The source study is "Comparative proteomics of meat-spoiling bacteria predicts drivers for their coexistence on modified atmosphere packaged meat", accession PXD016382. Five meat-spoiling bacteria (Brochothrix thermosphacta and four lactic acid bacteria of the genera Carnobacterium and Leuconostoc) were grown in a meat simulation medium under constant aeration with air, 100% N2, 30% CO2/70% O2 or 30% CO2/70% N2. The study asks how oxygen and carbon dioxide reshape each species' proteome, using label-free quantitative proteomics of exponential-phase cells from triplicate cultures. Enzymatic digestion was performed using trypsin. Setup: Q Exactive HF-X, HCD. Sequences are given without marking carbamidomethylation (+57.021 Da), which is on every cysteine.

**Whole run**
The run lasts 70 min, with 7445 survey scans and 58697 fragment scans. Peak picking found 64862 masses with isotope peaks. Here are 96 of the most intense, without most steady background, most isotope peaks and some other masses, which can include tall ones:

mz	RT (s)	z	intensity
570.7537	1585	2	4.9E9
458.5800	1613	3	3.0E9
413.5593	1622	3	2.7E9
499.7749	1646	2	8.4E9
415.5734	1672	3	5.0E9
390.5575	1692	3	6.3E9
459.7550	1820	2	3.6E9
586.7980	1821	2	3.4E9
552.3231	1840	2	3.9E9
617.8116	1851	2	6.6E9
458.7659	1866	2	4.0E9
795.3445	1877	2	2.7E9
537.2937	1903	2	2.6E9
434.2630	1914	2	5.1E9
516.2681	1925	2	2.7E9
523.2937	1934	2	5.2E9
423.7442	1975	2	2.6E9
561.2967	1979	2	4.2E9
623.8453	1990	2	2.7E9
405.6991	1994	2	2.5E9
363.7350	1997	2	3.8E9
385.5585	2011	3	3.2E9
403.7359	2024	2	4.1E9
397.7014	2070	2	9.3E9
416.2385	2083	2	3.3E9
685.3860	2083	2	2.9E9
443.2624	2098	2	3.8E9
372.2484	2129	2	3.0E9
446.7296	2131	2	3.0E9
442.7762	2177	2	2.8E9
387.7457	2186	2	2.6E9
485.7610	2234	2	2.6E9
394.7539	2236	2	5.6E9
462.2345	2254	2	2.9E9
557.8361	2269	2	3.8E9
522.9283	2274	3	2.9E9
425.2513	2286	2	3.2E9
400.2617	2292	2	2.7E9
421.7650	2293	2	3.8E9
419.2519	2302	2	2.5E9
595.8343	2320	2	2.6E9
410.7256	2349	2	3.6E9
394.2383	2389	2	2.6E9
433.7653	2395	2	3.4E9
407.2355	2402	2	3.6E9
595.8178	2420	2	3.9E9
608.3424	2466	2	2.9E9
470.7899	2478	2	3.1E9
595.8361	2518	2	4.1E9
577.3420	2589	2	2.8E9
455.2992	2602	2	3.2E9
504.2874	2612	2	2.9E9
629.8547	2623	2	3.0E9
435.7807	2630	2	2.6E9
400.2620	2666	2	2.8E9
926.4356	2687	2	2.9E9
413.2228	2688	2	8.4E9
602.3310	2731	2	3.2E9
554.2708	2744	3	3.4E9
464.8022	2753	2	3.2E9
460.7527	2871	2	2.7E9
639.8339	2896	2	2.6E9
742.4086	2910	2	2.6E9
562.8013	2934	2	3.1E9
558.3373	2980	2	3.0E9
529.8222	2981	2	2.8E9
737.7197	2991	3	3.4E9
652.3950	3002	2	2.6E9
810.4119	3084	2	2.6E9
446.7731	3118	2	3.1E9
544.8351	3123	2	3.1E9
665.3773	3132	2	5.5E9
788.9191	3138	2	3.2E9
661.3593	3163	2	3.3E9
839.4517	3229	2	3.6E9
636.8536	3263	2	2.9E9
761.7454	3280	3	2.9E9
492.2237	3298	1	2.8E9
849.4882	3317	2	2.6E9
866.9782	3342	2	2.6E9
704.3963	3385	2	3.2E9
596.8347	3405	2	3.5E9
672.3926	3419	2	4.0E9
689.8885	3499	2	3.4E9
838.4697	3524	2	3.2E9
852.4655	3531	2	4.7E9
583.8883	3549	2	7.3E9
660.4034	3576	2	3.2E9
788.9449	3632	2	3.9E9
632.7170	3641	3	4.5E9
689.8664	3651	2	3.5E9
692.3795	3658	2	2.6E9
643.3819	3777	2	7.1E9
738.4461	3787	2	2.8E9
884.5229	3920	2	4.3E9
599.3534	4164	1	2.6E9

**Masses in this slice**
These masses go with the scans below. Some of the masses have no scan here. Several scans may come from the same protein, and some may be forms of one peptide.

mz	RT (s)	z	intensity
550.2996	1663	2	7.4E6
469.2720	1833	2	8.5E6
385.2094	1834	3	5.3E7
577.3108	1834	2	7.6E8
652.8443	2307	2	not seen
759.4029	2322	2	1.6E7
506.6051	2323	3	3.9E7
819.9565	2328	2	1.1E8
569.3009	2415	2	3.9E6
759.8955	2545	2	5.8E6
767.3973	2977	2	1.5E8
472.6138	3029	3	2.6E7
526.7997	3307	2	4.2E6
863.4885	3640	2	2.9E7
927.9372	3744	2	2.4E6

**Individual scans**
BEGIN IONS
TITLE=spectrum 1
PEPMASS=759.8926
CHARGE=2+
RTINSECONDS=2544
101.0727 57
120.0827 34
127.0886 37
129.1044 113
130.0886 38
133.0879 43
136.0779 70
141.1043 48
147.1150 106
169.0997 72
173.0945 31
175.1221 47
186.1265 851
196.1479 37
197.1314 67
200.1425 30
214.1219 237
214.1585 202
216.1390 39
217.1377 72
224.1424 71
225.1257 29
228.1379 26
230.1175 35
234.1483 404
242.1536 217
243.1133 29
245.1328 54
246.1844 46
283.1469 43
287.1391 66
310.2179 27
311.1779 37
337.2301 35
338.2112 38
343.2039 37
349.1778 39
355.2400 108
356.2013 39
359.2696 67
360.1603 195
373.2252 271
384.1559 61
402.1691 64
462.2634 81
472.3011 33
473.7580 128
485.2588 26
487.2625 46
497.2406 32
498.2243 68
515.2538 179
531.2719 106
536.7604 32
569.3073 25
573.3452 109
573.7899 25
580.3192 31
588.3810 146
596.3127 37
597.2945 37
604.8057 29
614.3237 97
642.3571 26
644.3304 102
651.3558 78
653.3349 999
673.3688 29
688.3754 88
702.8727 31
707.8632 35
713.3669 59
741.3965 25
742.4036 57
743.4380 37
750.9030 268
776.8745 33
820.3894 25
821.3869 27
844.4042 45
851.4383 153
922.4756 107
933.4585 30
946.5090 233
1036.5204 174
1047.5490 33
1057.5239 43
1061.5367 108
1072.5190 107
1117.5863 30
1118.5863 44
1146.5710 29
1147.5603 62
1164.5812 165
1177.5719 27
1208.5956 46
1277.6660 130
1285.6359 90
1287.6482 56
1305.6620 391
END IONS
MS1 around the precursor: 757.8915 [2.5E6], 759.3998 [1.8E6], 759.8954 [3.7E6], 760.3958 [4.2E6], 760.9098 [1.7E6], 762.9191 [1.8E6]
Ranking:
1. NVPFN[+0.9840]NRVDLDSK [0.99]
Annotation: 147.1150 = y(1), 234.1483 = y(2), 349.1778 = y(3), 462.2634 = y(4), 946.5090 = y(8), 473.7580 = y(8)++, 1061.5367 = y(9), 531.2719 = y(9)++, 604.8057 = y(10)++, 1305.6620 = y(11), 653.3349 = y(11)++, 702.8727 = y(12)++, 214.1219 = b(2), 311.1779 = b(3), 1057.5239 = b(9), 1285.6359 = b(11), 129.1044 = y(1)-H2O, 130.0886 = y(1)-NH3, 216.1390 = y(2)-H2O, 1287.6482 = y(11)-H2O, 644.3304 = y(11)-H2O++, 186.1265 = a(2), 197.1314 = int. VP, 217.1377 = int. PF-CO, 245.1328 = int. PF, 360.1603 = int. PFN[+0.9840], 120.0827 = Imm-F

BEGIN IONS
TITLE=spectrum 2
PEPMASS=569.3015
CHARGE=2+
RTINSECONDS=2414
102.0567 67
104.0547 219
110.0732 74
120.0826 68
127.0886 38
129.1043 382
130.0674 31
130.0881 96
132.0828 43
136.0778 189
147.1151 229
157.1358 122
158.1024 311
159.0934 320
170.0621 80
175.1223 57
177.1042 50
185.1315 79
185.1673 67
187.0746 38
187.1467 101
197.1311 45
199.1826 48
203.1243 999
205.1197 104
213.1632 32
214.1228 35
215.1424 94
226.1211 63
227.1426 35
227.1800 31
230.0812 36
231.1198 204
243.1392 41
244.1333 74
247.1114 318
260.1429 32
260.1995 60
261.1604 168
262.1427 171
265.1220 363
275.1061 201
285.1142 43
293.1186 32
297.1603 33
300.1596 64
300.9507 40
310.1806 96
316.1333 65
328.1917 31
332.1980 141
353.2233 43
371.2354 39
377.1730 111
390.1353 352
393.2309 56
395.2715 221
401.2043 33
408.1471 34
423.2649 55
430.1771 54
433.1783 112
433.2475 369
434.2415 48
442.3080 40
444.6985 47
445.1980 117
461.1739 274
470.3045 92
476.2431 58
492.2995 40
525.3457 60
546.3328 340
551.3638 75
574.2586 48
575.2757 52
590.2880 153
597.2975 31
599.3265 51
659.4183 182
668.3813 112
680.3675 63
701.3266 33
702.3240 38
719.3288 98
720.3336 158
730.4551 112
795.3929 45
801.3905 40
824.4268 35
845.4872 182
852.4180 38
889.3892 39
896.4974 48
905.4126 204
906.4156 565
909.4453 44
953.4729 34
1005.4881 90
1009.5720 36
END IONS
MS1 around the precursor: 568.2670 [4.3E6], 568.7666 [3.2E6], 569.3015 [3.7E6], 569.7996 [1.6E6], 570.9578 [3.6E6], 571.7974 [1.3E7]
Ranking:
1. EYDALITANK [0.99]
Annotation: 147.1151 = y(1), 261.1604 = y(2), 332.1980 = y(3), 433.2475 = y(4), 546.3328 = y(5), 659.4183 = y(6), 730.4551 = y(7), 845.4872 = y(8), 293.1186 = b(2), 408.1471 = b(3), 129.1043 = y(1)-H2O, 130.0881 = y(1)-NH3, 244.1333 = y(2)-NH3, 275.1061 = b(2)-H2O, 390.1353 = b(3)-H2O, 461.1739 = b(4)-H2O, 574.2586 = b(5)-H2O, 102.0567 = a(1), 265.1220 = a(2), 300.1596 = int. DAL, 136.0778 = Imm-Y
Looks chimeric with: MVWENVDDK (2+), giving 231.1198 = b(2), 262.1427 = y(2), 377.1730 = y(3), 476.2431 = y(4), 590.2880 = y(5), 719.3288 = y(6), 905.4126 = y(7)

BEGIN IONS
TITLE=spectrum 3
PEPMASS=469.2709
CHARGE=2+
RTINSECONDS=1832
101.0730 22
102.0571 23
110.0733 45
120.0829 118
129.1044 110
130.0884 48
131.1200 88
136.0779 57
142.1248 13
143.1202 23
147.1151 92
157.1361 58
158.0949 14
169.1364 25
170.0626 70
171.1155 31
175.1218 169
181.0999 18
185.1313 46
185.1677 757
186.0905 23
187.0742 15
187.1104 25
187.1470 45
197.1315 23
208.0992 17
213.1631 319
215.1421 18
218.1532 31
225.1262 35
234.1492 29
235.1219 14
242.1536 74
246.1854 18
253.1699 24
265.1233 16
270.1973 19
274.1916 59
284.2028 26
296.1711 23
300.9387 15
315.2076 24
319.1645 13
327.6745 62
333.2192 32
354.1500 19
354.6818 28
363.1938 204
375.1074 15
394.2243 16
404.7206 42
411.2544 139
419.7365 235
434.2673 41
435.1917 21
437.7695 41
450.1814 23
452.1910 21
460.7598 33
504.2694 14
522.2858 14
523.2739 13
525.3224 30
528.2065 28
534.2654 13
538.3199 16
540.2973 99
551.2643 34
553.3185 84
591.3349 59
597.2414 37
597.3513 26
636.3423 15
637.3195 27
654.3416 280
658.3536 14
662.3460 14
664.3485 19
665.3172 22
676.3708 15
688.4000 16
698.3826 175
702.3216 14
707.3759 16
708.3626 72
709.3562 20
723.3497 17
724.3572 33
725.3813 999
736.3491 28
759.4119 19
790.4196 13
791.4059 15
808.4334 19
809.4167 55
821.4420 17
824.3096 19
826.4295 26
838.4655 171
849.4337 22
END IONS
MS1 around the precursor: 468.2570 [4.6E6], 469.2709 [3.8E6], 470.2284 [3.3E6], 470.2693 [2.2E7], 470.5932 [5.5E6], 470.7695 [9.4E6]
Ranking:
1. VLANEHVR [0.99]
Annotation: 175.1218 = y(1), 274.1916 = y(2), 411.2544 = y(3), 540.2973 = y(4), 654.3416 = y(5), 327.6745 = y(5)++, 725.3813 = y(6), 363.1938 = y(6)++, 838.4655 = y(7), 419.7365 = y(7)++, 213.1631 = b(2), 284.2028 = b(3), 664.3485 = b(6), 158.0949 = y(1)-NH3, 394.2243 = y(3)-NH3, 522.2858 = y(4)-H2O, 523.2739 = y(4)-NH3, 637.3195 = y(5)-NH3, 319.1645 = y(5)-NH3++, 707.3759 = y(6)-H2O, 354.6818 = y(6)-NH3++, 821.4420 = y(7)-NH3, 185.1677 = a(2), 460.7598 = precursor-NH3++, 157.1361 = int. LA-CO, 185.1313 = int. LA, 186.0905 = int. AN, 102.0571 = Imm-E, 110.0733 = Imm-H

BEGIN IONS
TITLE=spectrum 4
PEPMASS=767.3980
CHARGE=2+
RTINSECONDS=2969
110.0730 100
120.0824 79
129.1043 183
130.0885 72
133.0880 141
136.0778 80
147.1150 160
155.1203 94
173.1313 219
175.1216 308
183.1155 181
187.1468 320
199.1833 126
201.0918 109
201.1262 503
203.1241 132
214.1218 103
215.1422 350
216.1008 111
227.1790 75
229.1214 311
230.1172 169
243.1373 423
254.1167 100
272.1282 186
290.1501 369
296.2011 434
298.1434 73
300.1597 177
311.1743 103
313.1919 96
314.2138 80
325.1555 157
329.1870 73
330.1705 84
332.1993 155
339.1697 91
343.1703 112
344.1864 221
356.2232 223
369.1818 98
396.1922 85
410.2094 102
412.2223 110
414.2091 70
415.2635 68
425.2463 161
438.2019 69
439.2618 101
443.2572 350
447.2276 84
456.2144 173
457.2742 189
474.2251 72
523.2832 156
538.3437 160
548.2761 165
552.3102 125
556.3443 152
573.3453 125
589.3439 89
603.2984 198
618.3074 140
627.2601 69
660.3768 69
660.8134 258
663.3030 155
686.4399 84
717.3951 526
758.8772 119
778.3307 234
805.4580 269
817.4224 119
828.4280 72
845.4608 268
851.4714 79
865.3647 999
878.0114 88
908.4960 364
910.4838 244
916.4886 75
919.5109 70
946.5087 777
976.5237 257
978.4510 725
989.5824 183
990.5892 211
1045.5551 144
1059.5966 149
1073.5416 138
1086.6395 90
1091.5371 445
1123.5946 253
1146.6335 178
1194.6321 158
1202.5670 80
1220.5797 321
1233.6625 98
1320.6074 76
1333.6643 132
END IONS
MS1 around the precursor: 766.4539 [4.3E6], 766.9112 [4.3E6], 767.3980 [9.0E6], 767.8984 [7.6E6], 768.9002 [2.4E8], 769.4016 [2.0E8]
Ranking:
1. VTIELLSDDTDNAK [0.99]
Annotation: 147.1150 = y(1), 332.1993 = y(3), 447.2276 = y(4), 548.2761 = y(5), 663.3030 = y(6), 778.3307 = y(7), 865.3647 = y(8), 978.4510 = y(9), 1091.5371 = y(10), 1220.5797 = y(11), 1333.6643 = y(12), 201.1262 = b(2), 314.2138 = b(3), 443.2572 = b(4), 556.3443 = b(5), 129.1043 = y(1)-H2O, 130.0885 = y(1)-NH3, 1202.5670 = y(11)-H2O, 183.1155 = b(2)-H2O, 296.2011 = b(3)-H2O, 425.2463 = b(4)-H2O, 173.1313 = a(2), 415.2635 = a(4), 758.8772 = precursor-NH3++, 344.1864 = int. TIE, 356.2232 = int. IEL, 457.2742 = int. TIEL

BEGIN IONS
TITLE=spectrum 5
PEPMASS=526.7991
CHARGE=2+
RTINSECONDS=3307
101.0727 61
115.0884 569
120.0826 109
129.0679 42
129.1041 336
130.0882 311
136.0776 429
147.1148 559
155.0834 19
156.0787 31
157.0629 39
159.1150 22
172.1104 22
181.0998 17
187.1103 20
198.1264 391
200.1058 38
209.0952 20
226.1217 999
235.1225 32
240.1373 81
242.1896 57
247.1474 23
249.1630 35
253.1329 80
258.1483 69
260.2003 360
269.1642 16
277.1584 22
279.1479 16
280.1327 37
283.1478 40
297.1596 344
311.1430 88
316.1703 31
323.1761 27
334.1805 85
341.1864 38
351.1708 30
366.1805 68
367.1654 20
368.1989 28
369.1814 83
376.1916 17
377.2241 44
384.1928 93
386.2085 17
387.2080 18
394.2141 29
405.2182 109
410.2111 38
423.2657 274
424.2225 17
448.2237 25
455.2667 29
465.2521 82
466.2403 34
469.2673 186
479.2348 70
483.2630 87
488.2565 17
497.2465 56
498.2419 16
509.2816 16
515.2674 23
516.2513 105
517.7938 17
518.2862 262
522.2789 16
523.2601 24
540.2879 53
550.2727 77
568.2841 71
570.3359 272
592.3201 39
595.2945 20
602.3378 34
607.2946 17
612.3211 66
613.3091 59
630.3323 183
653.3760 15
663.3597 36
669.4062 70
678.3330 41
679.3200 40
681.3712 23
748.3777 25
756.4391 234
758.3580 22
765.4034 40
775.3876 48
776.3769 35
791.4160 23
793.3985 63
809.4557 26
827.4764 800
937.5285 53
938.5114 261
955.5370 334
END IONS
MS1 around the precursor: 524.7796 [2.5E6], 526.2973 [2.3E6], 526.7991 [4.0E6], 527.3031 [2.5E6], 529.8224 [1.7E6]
Ranking:
1. PQASVFYLK [0.99]
Annotation: 147.1148 = y(1), 260.2003 = y(2), 423.2657 = y(3), 570.3359 = y(4), 669.4062 = y(5), 756.4391 = y(6), 827.4764 = y(7), 955.5370 = y(8), 226.1217 = b(2), 297.1596 = b(3), 384.1928 = b(4), 483.2630 = b(5), 630.3323 = b(6), 793.3985 = b(7), 129.1041 = y(1)-H2O, 130.0882 = y(1)-NH3, 242.1896 = y(2)-H2O, 277.1584 = y(4)-NH3++, 937.5285 = y(8)-H2O, 938.5114 = y(8)-NH3, 469.2673 = y(8)-H2O++, 209.0952 = b(2)-NH3, 279.1479 = b(3)-H2O, 280.1327 = b(3)-NH3, 366.1805 = b(4)-H2O, 367.1654 = b(4)-NH3, 465.2521 = b(5)-H2O, 466.2403 = b(5)-NH3, 612.3211 = b(6)-H2O, 613.3091 = b(6)-NH3, 775.3876 = b(7)-H2O, 776.3769 = b(7)-NH3, 198.1264 = a(2), 269.1642 = a(3), 455.2667 = a(5), 602.3378 = a(6), 765.4034 = a(7), 517.7938 = precursor-H2O++, 518.2862 = precursor-NH3++, 159.1150 = int. SV-CO, 172.1104 = int. QA-CO, 187.1103 = int. SV, 200.1058 = int. QA, 240.1373 = int. ASV-H2O, 247.1474 = int. VF, 258.1483 = int. ASV, 283.1478 = int. FY-CO, 311.1430 = int. FY, 316.1703 = int. SVF-H2O, 334.1805 = int. SVF, 386.2085 = int. QASV, 405.2182 = int. ASVF, 410.2111 = int. VFY, 497.2465 = int. SVFY, 101.0727 = Imm-Q, 120.0826 = Imm-F, 136.0776 = Imm-Y

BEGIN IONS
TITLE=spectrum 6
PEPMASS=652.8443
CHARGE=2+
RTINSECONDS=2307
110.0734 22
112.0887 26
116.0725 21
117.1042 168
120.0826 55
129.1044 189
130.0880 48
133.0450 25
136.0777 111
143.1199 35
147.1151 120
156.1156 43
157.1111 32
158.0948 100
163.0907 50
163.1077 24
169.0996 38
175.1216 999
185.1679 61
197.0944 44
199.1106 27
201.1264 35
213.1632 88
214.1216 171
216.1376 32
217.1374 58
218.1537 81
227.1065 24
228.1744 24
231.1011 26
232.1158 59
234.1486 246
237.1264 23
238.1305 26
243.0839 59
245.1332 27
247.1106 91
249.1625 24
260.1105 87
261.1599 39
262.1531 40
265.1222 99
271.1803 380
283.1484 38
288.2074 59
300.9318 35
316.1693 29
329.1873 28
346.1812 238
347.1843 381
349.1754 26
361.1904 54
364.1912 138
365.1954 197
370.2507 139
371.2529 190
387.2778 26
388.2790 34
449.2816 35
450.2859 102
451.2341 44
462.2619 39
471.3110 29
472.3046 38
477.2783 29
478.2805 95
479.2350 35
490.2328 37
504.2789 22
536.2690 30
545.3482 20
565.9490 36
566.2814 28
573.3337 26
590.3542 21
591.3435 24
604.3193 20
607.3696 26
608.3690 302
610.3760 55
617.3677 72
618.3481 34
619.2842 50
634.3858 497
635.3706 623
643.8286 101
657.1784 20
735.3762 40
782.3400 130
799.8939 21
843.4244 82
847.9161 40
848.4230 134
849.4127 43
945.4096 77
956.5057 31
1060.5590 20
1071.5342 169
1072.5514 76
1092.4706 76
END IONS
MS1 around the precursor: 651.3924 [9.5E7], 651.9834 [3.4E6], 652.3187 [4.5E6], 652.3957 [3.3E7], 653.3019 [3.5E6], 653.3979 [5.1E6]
Relative to scan 1, this peptide measures about 214.10 Da lighter. Shared peaks include that scan's y(1), y(2), y(3) and y(4). Moved by the same mass: that scan's b(9) to 843.4244 (b(7) here), b(11) to 1071.5342 (b(9) here).
Ranking:
1. PFNNRVDLDSK [0.55]
2. something unlisted [0.45]
Annotation: 147.1151 = y(1), 234.1486 = y(2), 349.1754 = y(3), 462.2619 = y(4), 1060.5590 = y(9), 604.3193 = y(10)++, 245.1332 = b(2), 843.4244 = b(7), 956.5057 = b(8), 1071.5342 = b(9), 536.2690 = b(9)++, 129.1044 = y(1)-H2O, 130.0880 = y(1)-NH3, 216.1376 = y(2)-H2O, 217.1374 = a(2), 643.8286 = precursor-H2O++, 112.0887 = Imm-R-NH3, 120.0826 = Imm-F

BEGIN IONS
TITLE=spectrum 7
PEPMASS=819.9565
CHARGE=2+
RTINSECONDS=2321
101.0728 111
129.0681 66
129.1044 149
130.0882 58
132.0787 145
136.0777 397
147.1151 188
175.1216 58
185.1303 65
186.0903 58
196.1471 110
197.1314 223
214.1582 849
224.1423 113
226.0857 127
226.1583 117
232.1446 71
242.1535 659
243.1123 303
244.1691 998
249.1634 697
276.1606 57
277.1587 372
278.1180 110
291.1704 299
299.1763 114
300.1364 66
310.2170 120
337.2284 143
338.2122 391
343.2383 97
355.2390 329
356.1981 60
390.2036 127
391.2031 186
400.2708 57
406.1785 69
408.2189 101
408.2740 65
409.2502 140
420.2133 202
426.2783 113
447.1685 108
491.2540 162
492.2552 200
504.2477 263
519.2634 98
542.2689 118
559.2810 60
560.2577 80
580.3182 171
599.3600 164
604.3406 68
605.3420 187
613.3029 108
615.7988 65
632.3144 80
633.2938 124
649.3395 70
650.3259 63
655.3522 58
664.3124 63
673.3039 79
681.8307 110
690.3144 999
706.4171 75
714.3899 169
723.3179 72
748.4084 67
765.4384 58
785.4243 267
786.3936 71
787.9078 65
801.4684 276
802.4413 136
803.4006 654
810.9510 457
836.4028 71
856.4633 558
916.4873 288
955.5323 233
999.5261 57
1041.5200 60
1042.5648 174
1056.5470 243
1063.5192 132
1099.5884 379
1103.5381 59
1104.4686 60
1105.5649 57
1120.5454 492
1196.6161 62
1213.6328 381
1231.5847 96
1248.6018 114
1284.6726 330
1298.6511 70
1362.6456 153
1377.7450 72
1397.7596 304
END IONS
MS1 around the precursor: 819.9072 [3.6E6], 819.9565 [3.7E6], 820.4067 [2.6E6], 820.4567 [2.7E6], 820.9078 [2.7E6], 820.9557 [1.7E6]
Ranking:
1. QILANGSVAADQQVPK [0.99]
Annotation: 147.1151 = y(1), 244.1691 = y(2), 343.2383 = y(3), 599.3600 = y(5), 714.3899 = y(6), 785.4243 = y(7), 856.4633 = y(8), 955.5323 = y(9), 1042.5648 = y(10), 1099.5884 = y(11), 1213.6328 = y(12), 1284.6726 = y(13), 1397.7596 = y(14), 242.1535 = b(2), 355.2390 = b(3), 426.2783 = b(4), 129.1044 = y(1)-H2O, 130.0882 = y(1)-NH3, 226.1583 = y(2)-H2O, 1196.6161 = y(12)-NH3, 224.1423 = b(2)-H2O, 337.2284 = b(3)-H2O, 338.2122 = b(3)-NH3, 409.2502 = b(4)-NH3, 580.3182 = b(6)-NH3, 765.4384 = b(8)-H2O, 101.0728 = a(1), 214.1582 = a(2), 810.9510 = precursor-H2O++, 185.1303 = int. LA, 186.0903 = int. AN, 197.1314 = int. VP, 243.1123 = int. ANG, 299.1763 = int. LAN, 356.1981 = int. QQV
Looks chimeric with: LYNQGM[+15.9949]ILGENNEK (2+), giving 276.1606 = y(2), 277.1587 = b(2), 390.2036 = y(3), 391.2031 = b(3), 504.2477 = y(4), 519.2634 = b(4), 633.2938 = y(5), 690.3144 = y(6), 803.4006 = y(7), 916.4873 = y(8), 1063.5192 = y(9), 1120.5454 = y(10), 1248.6018 = y(11), 1362.6456 = y(12)

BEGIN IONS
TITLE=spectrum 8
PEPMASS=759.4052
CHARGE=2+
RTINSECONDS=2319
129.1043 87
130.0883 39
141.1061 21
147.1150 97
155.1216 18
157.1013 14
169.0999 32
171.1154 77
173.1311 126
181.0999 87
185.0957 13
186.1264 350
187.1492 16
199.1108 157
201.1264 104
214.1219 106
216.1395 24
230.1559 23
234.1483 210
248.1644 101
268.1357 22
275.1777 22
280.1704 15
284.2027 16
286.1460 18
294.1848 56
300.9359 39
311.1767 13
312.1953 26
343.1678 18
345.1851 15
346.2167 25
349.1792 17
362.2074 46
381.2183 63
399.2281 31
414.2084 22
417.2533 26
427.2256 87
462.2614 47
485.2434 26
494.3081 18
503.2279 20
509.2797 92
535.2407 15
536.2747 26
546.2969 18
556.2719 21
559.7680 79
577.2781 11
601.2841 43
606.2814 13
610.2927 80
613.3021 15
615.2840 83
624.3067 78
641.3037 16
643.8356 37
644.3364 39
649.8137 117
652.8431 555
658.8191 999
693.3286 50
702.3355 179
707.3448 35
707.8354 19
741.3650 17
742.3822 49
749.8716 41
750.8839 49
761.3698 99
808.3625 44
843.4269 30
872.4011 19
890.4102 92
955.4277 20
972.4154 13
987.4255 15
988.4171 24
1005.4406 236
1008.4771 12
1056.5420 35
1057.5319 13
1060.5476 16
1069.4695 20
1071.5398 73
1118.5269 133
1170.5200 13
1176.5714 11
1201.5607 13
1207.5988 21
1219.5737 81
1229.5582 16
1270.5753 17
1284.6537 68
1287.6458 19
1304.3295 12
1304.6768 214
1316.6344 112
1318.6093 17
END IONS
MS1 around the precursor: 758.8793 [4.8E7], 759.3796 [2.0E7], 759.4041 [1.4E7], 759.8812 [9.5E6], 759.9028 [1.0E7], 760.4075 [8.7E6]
Against scan 1, the neutral mass is about 0.97 Da lighter. Shared peaks include scan 1's b(2), b(3), y(1), y(2), y(3) and y(4). Moved by the same mass, divided by the ion's charge: scan 1's b(9) to 1056.5420, b(11) to 1284.6537, y(9) to 1060.5476, y(11) to 1304.6768, y(11)++ to 652.8431.
Ranking:
1. NVPFNNRVDLDSK [0.90]
Annotation: 147.1150 = y(1), 234.1483 = y(2), 349.1792 = y(3), 462.2614 = y(4), 1060.5476 = y(9), 1304.6768 = y(11), 652.8431 = y(11)++, 214.1219 = b(2), 311.1767 = b(3), 1056.5420 = b(9), 1284.6537 = b(11), 129.1043 = y(1)-H2O, 130.0883 = y(1)-NH3, 216.1395 = y(2)-H2O, 1287.6458 = y(11)-NH3, 643.8356 = y(11)-H2O++, 644.3364 = y(11)-NH3++, 186.1264 = a(2), 750.8839 = precursor-NH3++
Looks chimeric with: LSPTIDEHDFNTK (2+), giving 201.1264 = b(2), 248.1644 = y(2), 362.2074 = y(3), 399.2281 = b(4), 509.2797 = y(4), 624.3067 = y(5), 761.3698 = y(6), 890.4102 = y(7), 1005.4406 = y(8), 1008.4771 = b(9), 1118.5269 = y(9), 1219.5737 = y(10), 1316.6344 = y(11)

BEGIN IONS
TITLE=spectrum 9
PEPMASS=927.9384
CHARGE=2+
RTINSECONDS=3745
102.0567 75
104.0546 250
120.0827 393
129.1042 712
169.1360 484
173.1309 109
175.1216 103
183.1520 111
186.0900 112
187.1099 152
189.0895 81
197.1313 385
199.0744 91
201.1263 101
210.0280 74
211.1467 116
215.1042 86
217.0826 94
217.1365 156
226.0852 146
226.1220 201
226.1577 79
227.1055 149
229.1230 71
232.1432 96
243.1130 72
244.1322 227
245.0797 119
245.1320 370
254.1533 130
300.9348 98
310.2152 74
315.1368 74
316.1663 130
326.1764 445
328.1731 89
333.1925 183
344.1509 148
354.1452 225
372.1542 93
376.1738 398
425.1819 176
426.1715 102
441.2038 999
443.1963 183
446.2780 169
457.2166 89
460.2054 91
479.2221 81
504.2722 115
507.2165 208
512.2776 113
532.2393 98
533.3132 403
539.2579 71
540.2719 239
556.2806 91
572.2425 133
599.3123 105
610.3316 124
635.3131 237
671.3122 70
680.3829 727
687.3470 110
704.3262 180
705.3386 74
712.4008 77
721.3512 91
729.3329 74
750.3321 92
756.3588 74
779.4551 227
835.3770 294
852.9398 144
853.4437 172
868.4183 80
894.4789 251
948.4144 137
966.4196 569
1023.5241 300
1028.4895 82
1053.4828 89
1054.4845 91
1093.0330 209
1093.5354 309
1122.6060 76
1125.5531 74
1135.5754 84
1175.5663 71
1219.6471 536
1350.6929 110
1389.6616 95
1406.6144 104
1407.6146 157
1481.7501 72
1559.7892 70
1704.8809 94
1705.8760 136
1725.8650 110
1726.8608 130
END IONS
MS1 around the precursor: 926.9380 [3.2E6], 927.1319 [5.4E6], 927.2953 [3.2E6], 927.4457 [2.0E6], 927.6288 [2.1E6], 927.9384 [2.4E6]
Ranking:
1. ASLFTCFAEVYNSSMK [0.45]
2. something unlisted [0.55]
Annotation: 729.3329 = y(6), 479.2221 = y(8)++, 1028.4895 = y(9), 254.1533 = b(3)-H2O, 104.0546 = Imm-M, 120.0827 = Imm-F

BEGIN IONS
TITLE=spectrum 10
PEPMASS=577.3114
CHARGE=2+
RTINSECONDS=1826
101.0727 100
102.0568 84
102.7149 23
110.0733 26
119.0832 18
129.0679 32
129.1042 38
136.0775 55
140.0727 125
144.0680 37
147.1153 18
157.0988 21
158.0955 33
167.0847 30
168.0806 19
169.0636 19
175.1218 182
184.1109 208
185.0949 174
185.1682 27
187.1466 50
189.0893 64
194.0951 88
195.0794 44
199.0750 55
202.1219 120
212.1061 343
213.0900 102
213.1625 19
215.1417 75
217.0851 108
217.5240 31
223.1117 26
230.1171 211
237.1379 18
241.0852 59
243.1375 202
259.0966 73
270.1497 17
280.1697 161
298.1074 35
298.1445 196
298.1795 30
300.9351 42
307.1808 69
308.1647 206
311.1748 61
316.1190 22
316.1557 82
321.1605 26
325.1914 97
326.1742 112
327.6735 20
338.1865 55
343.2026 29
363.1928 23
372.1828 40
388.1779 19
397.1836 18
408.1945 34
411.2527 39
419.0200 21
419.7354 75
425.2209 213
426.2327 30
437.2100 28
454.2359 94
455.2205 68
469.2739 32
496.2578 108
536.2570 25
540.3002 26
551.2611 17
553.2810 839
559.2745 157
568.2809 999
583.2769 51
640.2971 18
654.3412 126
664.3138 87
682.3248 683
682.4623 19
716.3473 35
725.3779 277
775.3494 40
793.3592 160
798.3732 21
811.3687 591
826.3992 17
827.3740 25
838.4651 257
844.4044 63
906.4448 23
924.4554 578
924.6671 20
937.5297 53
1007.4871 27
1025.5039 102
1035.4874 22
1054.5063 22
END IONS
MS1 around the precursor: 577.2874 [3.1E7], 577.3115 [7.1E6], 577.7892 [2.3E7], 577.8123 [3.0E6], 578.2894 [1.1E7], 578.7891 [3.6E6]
Compared with scan 3, the neutral mass is about 216.08 Da heavier. The two peak together, so the shorter may have broken off the longer in the ion source. The peaks in common include scan 3's y(3), y(4), y(5), y(5)++, y(6), y(6)++, y(7) and y(7)++.
Ranking:
1. DTVLANEHVR [0.99]
Annotation: 175.1218 = y(1), 411.2527 = y(3), 540.3002 = y(4), 654.3412 = y(5), 327.6735 = y(5)++, 725.3779 = y(6), 363.1928 = y(6)++, 838.4651 = y(7), 419.7354 = y(7)++, 937.5297 = y(8), 469.2739 = y(8)++, 217.0851 = b(2), 316.1557 = b(3), 158.0955 = y(1)-NH3, 199.0750 = b(2)-H2O, 298.1445 = b(3)-H2O, 189.0893 = a(2), 102.0568 = Imm-E, 110.0733 = Imm-H

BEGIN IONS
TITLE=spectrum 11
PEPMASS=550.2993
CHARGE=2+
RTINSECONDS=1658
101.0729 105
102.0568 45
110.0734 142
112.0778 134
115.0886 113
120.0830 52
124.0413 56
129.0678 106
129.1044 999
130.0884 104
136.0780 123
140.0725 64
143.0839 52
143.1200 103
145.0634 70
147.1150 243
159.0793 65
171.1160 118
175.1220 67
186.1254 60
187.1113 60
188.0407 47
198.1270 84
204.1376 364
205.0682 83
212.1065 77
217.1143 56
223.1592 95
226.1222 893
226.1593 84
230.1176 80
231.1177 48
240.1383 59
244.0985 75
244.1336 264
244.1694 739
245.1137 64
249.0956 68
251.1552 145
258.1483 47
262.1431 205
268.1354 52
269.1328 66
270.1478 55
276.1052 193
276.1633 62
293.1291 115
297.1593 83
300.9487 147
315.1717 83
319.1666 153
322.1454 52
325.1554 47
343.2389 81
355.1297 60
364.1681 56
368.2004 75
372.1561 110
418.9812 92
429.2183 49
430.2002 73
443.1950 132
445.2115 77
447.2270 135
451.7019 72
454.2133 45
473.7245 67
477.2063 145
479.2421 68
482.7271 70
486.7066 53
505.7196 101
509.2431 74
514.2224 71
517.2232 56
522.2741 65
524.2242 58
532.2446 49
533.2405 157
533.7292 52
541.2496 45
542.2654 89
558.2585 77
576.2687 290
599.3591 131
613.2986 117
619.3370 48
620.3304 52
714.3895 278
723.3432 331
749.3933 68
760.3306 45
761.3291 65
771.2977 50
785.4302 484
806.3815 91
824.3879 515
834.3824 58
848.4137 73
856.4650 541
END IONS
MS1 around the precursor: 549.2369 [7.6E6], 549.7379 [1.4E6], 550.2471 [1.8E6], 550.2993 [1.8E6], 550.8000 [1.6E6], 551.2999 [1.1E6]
Compared with scan 7, this peptide measures about 539.31 Da lighter. The peaks in common include scan 7's y(1), y(2), y(3), y(5), y(6), y(7) and y(8).
Ranking:
1. GSVAADQQVPK [0.99]
Annotation: 147.1150 = y(1), 244.1694 = y(2), 343.2389 = y(3), 599.3591 = y(5), 714.3895 = y(6), 785.4302 = y(7), 856.4650 = y(8), 145.0634 = b(2), 244.1336 = b(3), 315.1717 = b(4), 129.1044 = y(1)-H2O, 130.0884 = y(1)-NH3, 226.1593 = y(2)-H2O, 226.1222 = b(3)-H2O, 297.1593 = b(4)-H2O, 368.2004 = b(5)-H2O, 240.1383 = int. SVA-H2O, 258.1483 = int. SVA, 372.1561 = int. DQQ, 443.1950 = int. ADQQ, 101.0729 = Imm-Q

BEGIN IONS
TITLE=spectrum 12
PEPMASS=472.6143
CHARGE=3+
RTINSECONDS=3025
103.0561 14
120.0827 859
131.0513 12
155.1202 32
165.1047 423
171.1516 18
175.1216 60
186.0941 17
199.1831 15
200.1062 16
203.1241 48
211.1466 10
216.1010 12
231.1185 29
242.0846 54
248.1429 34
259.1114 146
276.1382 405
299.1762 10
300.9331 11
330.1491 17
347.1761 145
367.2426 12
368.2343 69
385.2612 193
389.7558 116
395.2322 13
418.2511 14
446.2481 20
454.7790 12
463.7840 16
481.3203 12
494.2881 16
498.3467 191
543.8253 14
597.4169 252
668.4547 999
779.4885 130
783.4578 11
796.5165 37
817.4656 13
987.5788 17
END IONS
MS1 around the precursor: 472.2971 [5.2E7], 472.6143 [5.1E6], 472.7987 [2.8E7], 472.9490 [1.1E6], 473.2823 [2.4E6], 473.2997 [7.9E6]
Ranking:
1. VMVVGLTHLYGVK [0.50]
2. something unlisted [0.50]
Annotation: 817.4656 = y(7), 987.5788 = y(9), 494.2881 = y(9)++, 543.8253 = y(10)++, 231.1185 = b(2), 203.1241 = a(2)

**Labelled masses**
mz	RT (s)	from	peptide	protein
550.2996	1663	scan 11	GSVAADQQVPK	oppA
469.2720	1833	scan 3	VLANEHVR	oppA
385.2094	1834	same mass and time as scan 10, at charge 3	DTVLANEHVR	oppA
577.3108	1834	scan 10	DTVLANEHVR	oppA
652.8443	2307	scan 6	PFNNRVDLDSK (uncertain)	oppA, if the peptide is right
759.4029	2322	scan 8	NVPFNNRVDLDSK	oppA
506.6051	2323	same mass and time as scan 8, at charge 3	NVPFNNRVDLDSK	oppA
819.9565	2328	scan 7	QILANGSVAADQQVPK	oppA
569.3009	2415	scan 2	EYDALITANK	oppA
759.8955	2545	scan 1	NVPFN[+0.9840]NRVDLDSK	oppA
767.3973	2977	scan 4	VTIELLSDDTDNAK	oppA
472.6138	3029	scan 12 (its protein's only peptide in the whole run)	VMVVGLTHLYGVK (uncertain)	atpB, if the peptide is right (rests on one peptide)
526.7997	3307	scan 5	PQASVFYLK	oppA
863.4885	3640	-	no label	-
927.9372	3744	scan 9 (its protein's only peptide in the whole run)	ASLFTCFAEVYNSSMK (only a guess)	Phage head-tail adapter protein (A0A1D2KDW0), if the peptide is right (rests on one peptide)

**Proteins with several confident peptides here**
- Scans 1, 2, 3, 4, 5, 7, 8, 10 and 11: 8 peptides of Peptide ABC transporter substrate-binding protein (oppA, A0A1D2KMJ9). These scans cover residues 293-301, 310-319, 334-349, 394-407, 430-442 and 481-490 of its 554 residues. Scan 6 may belong here too.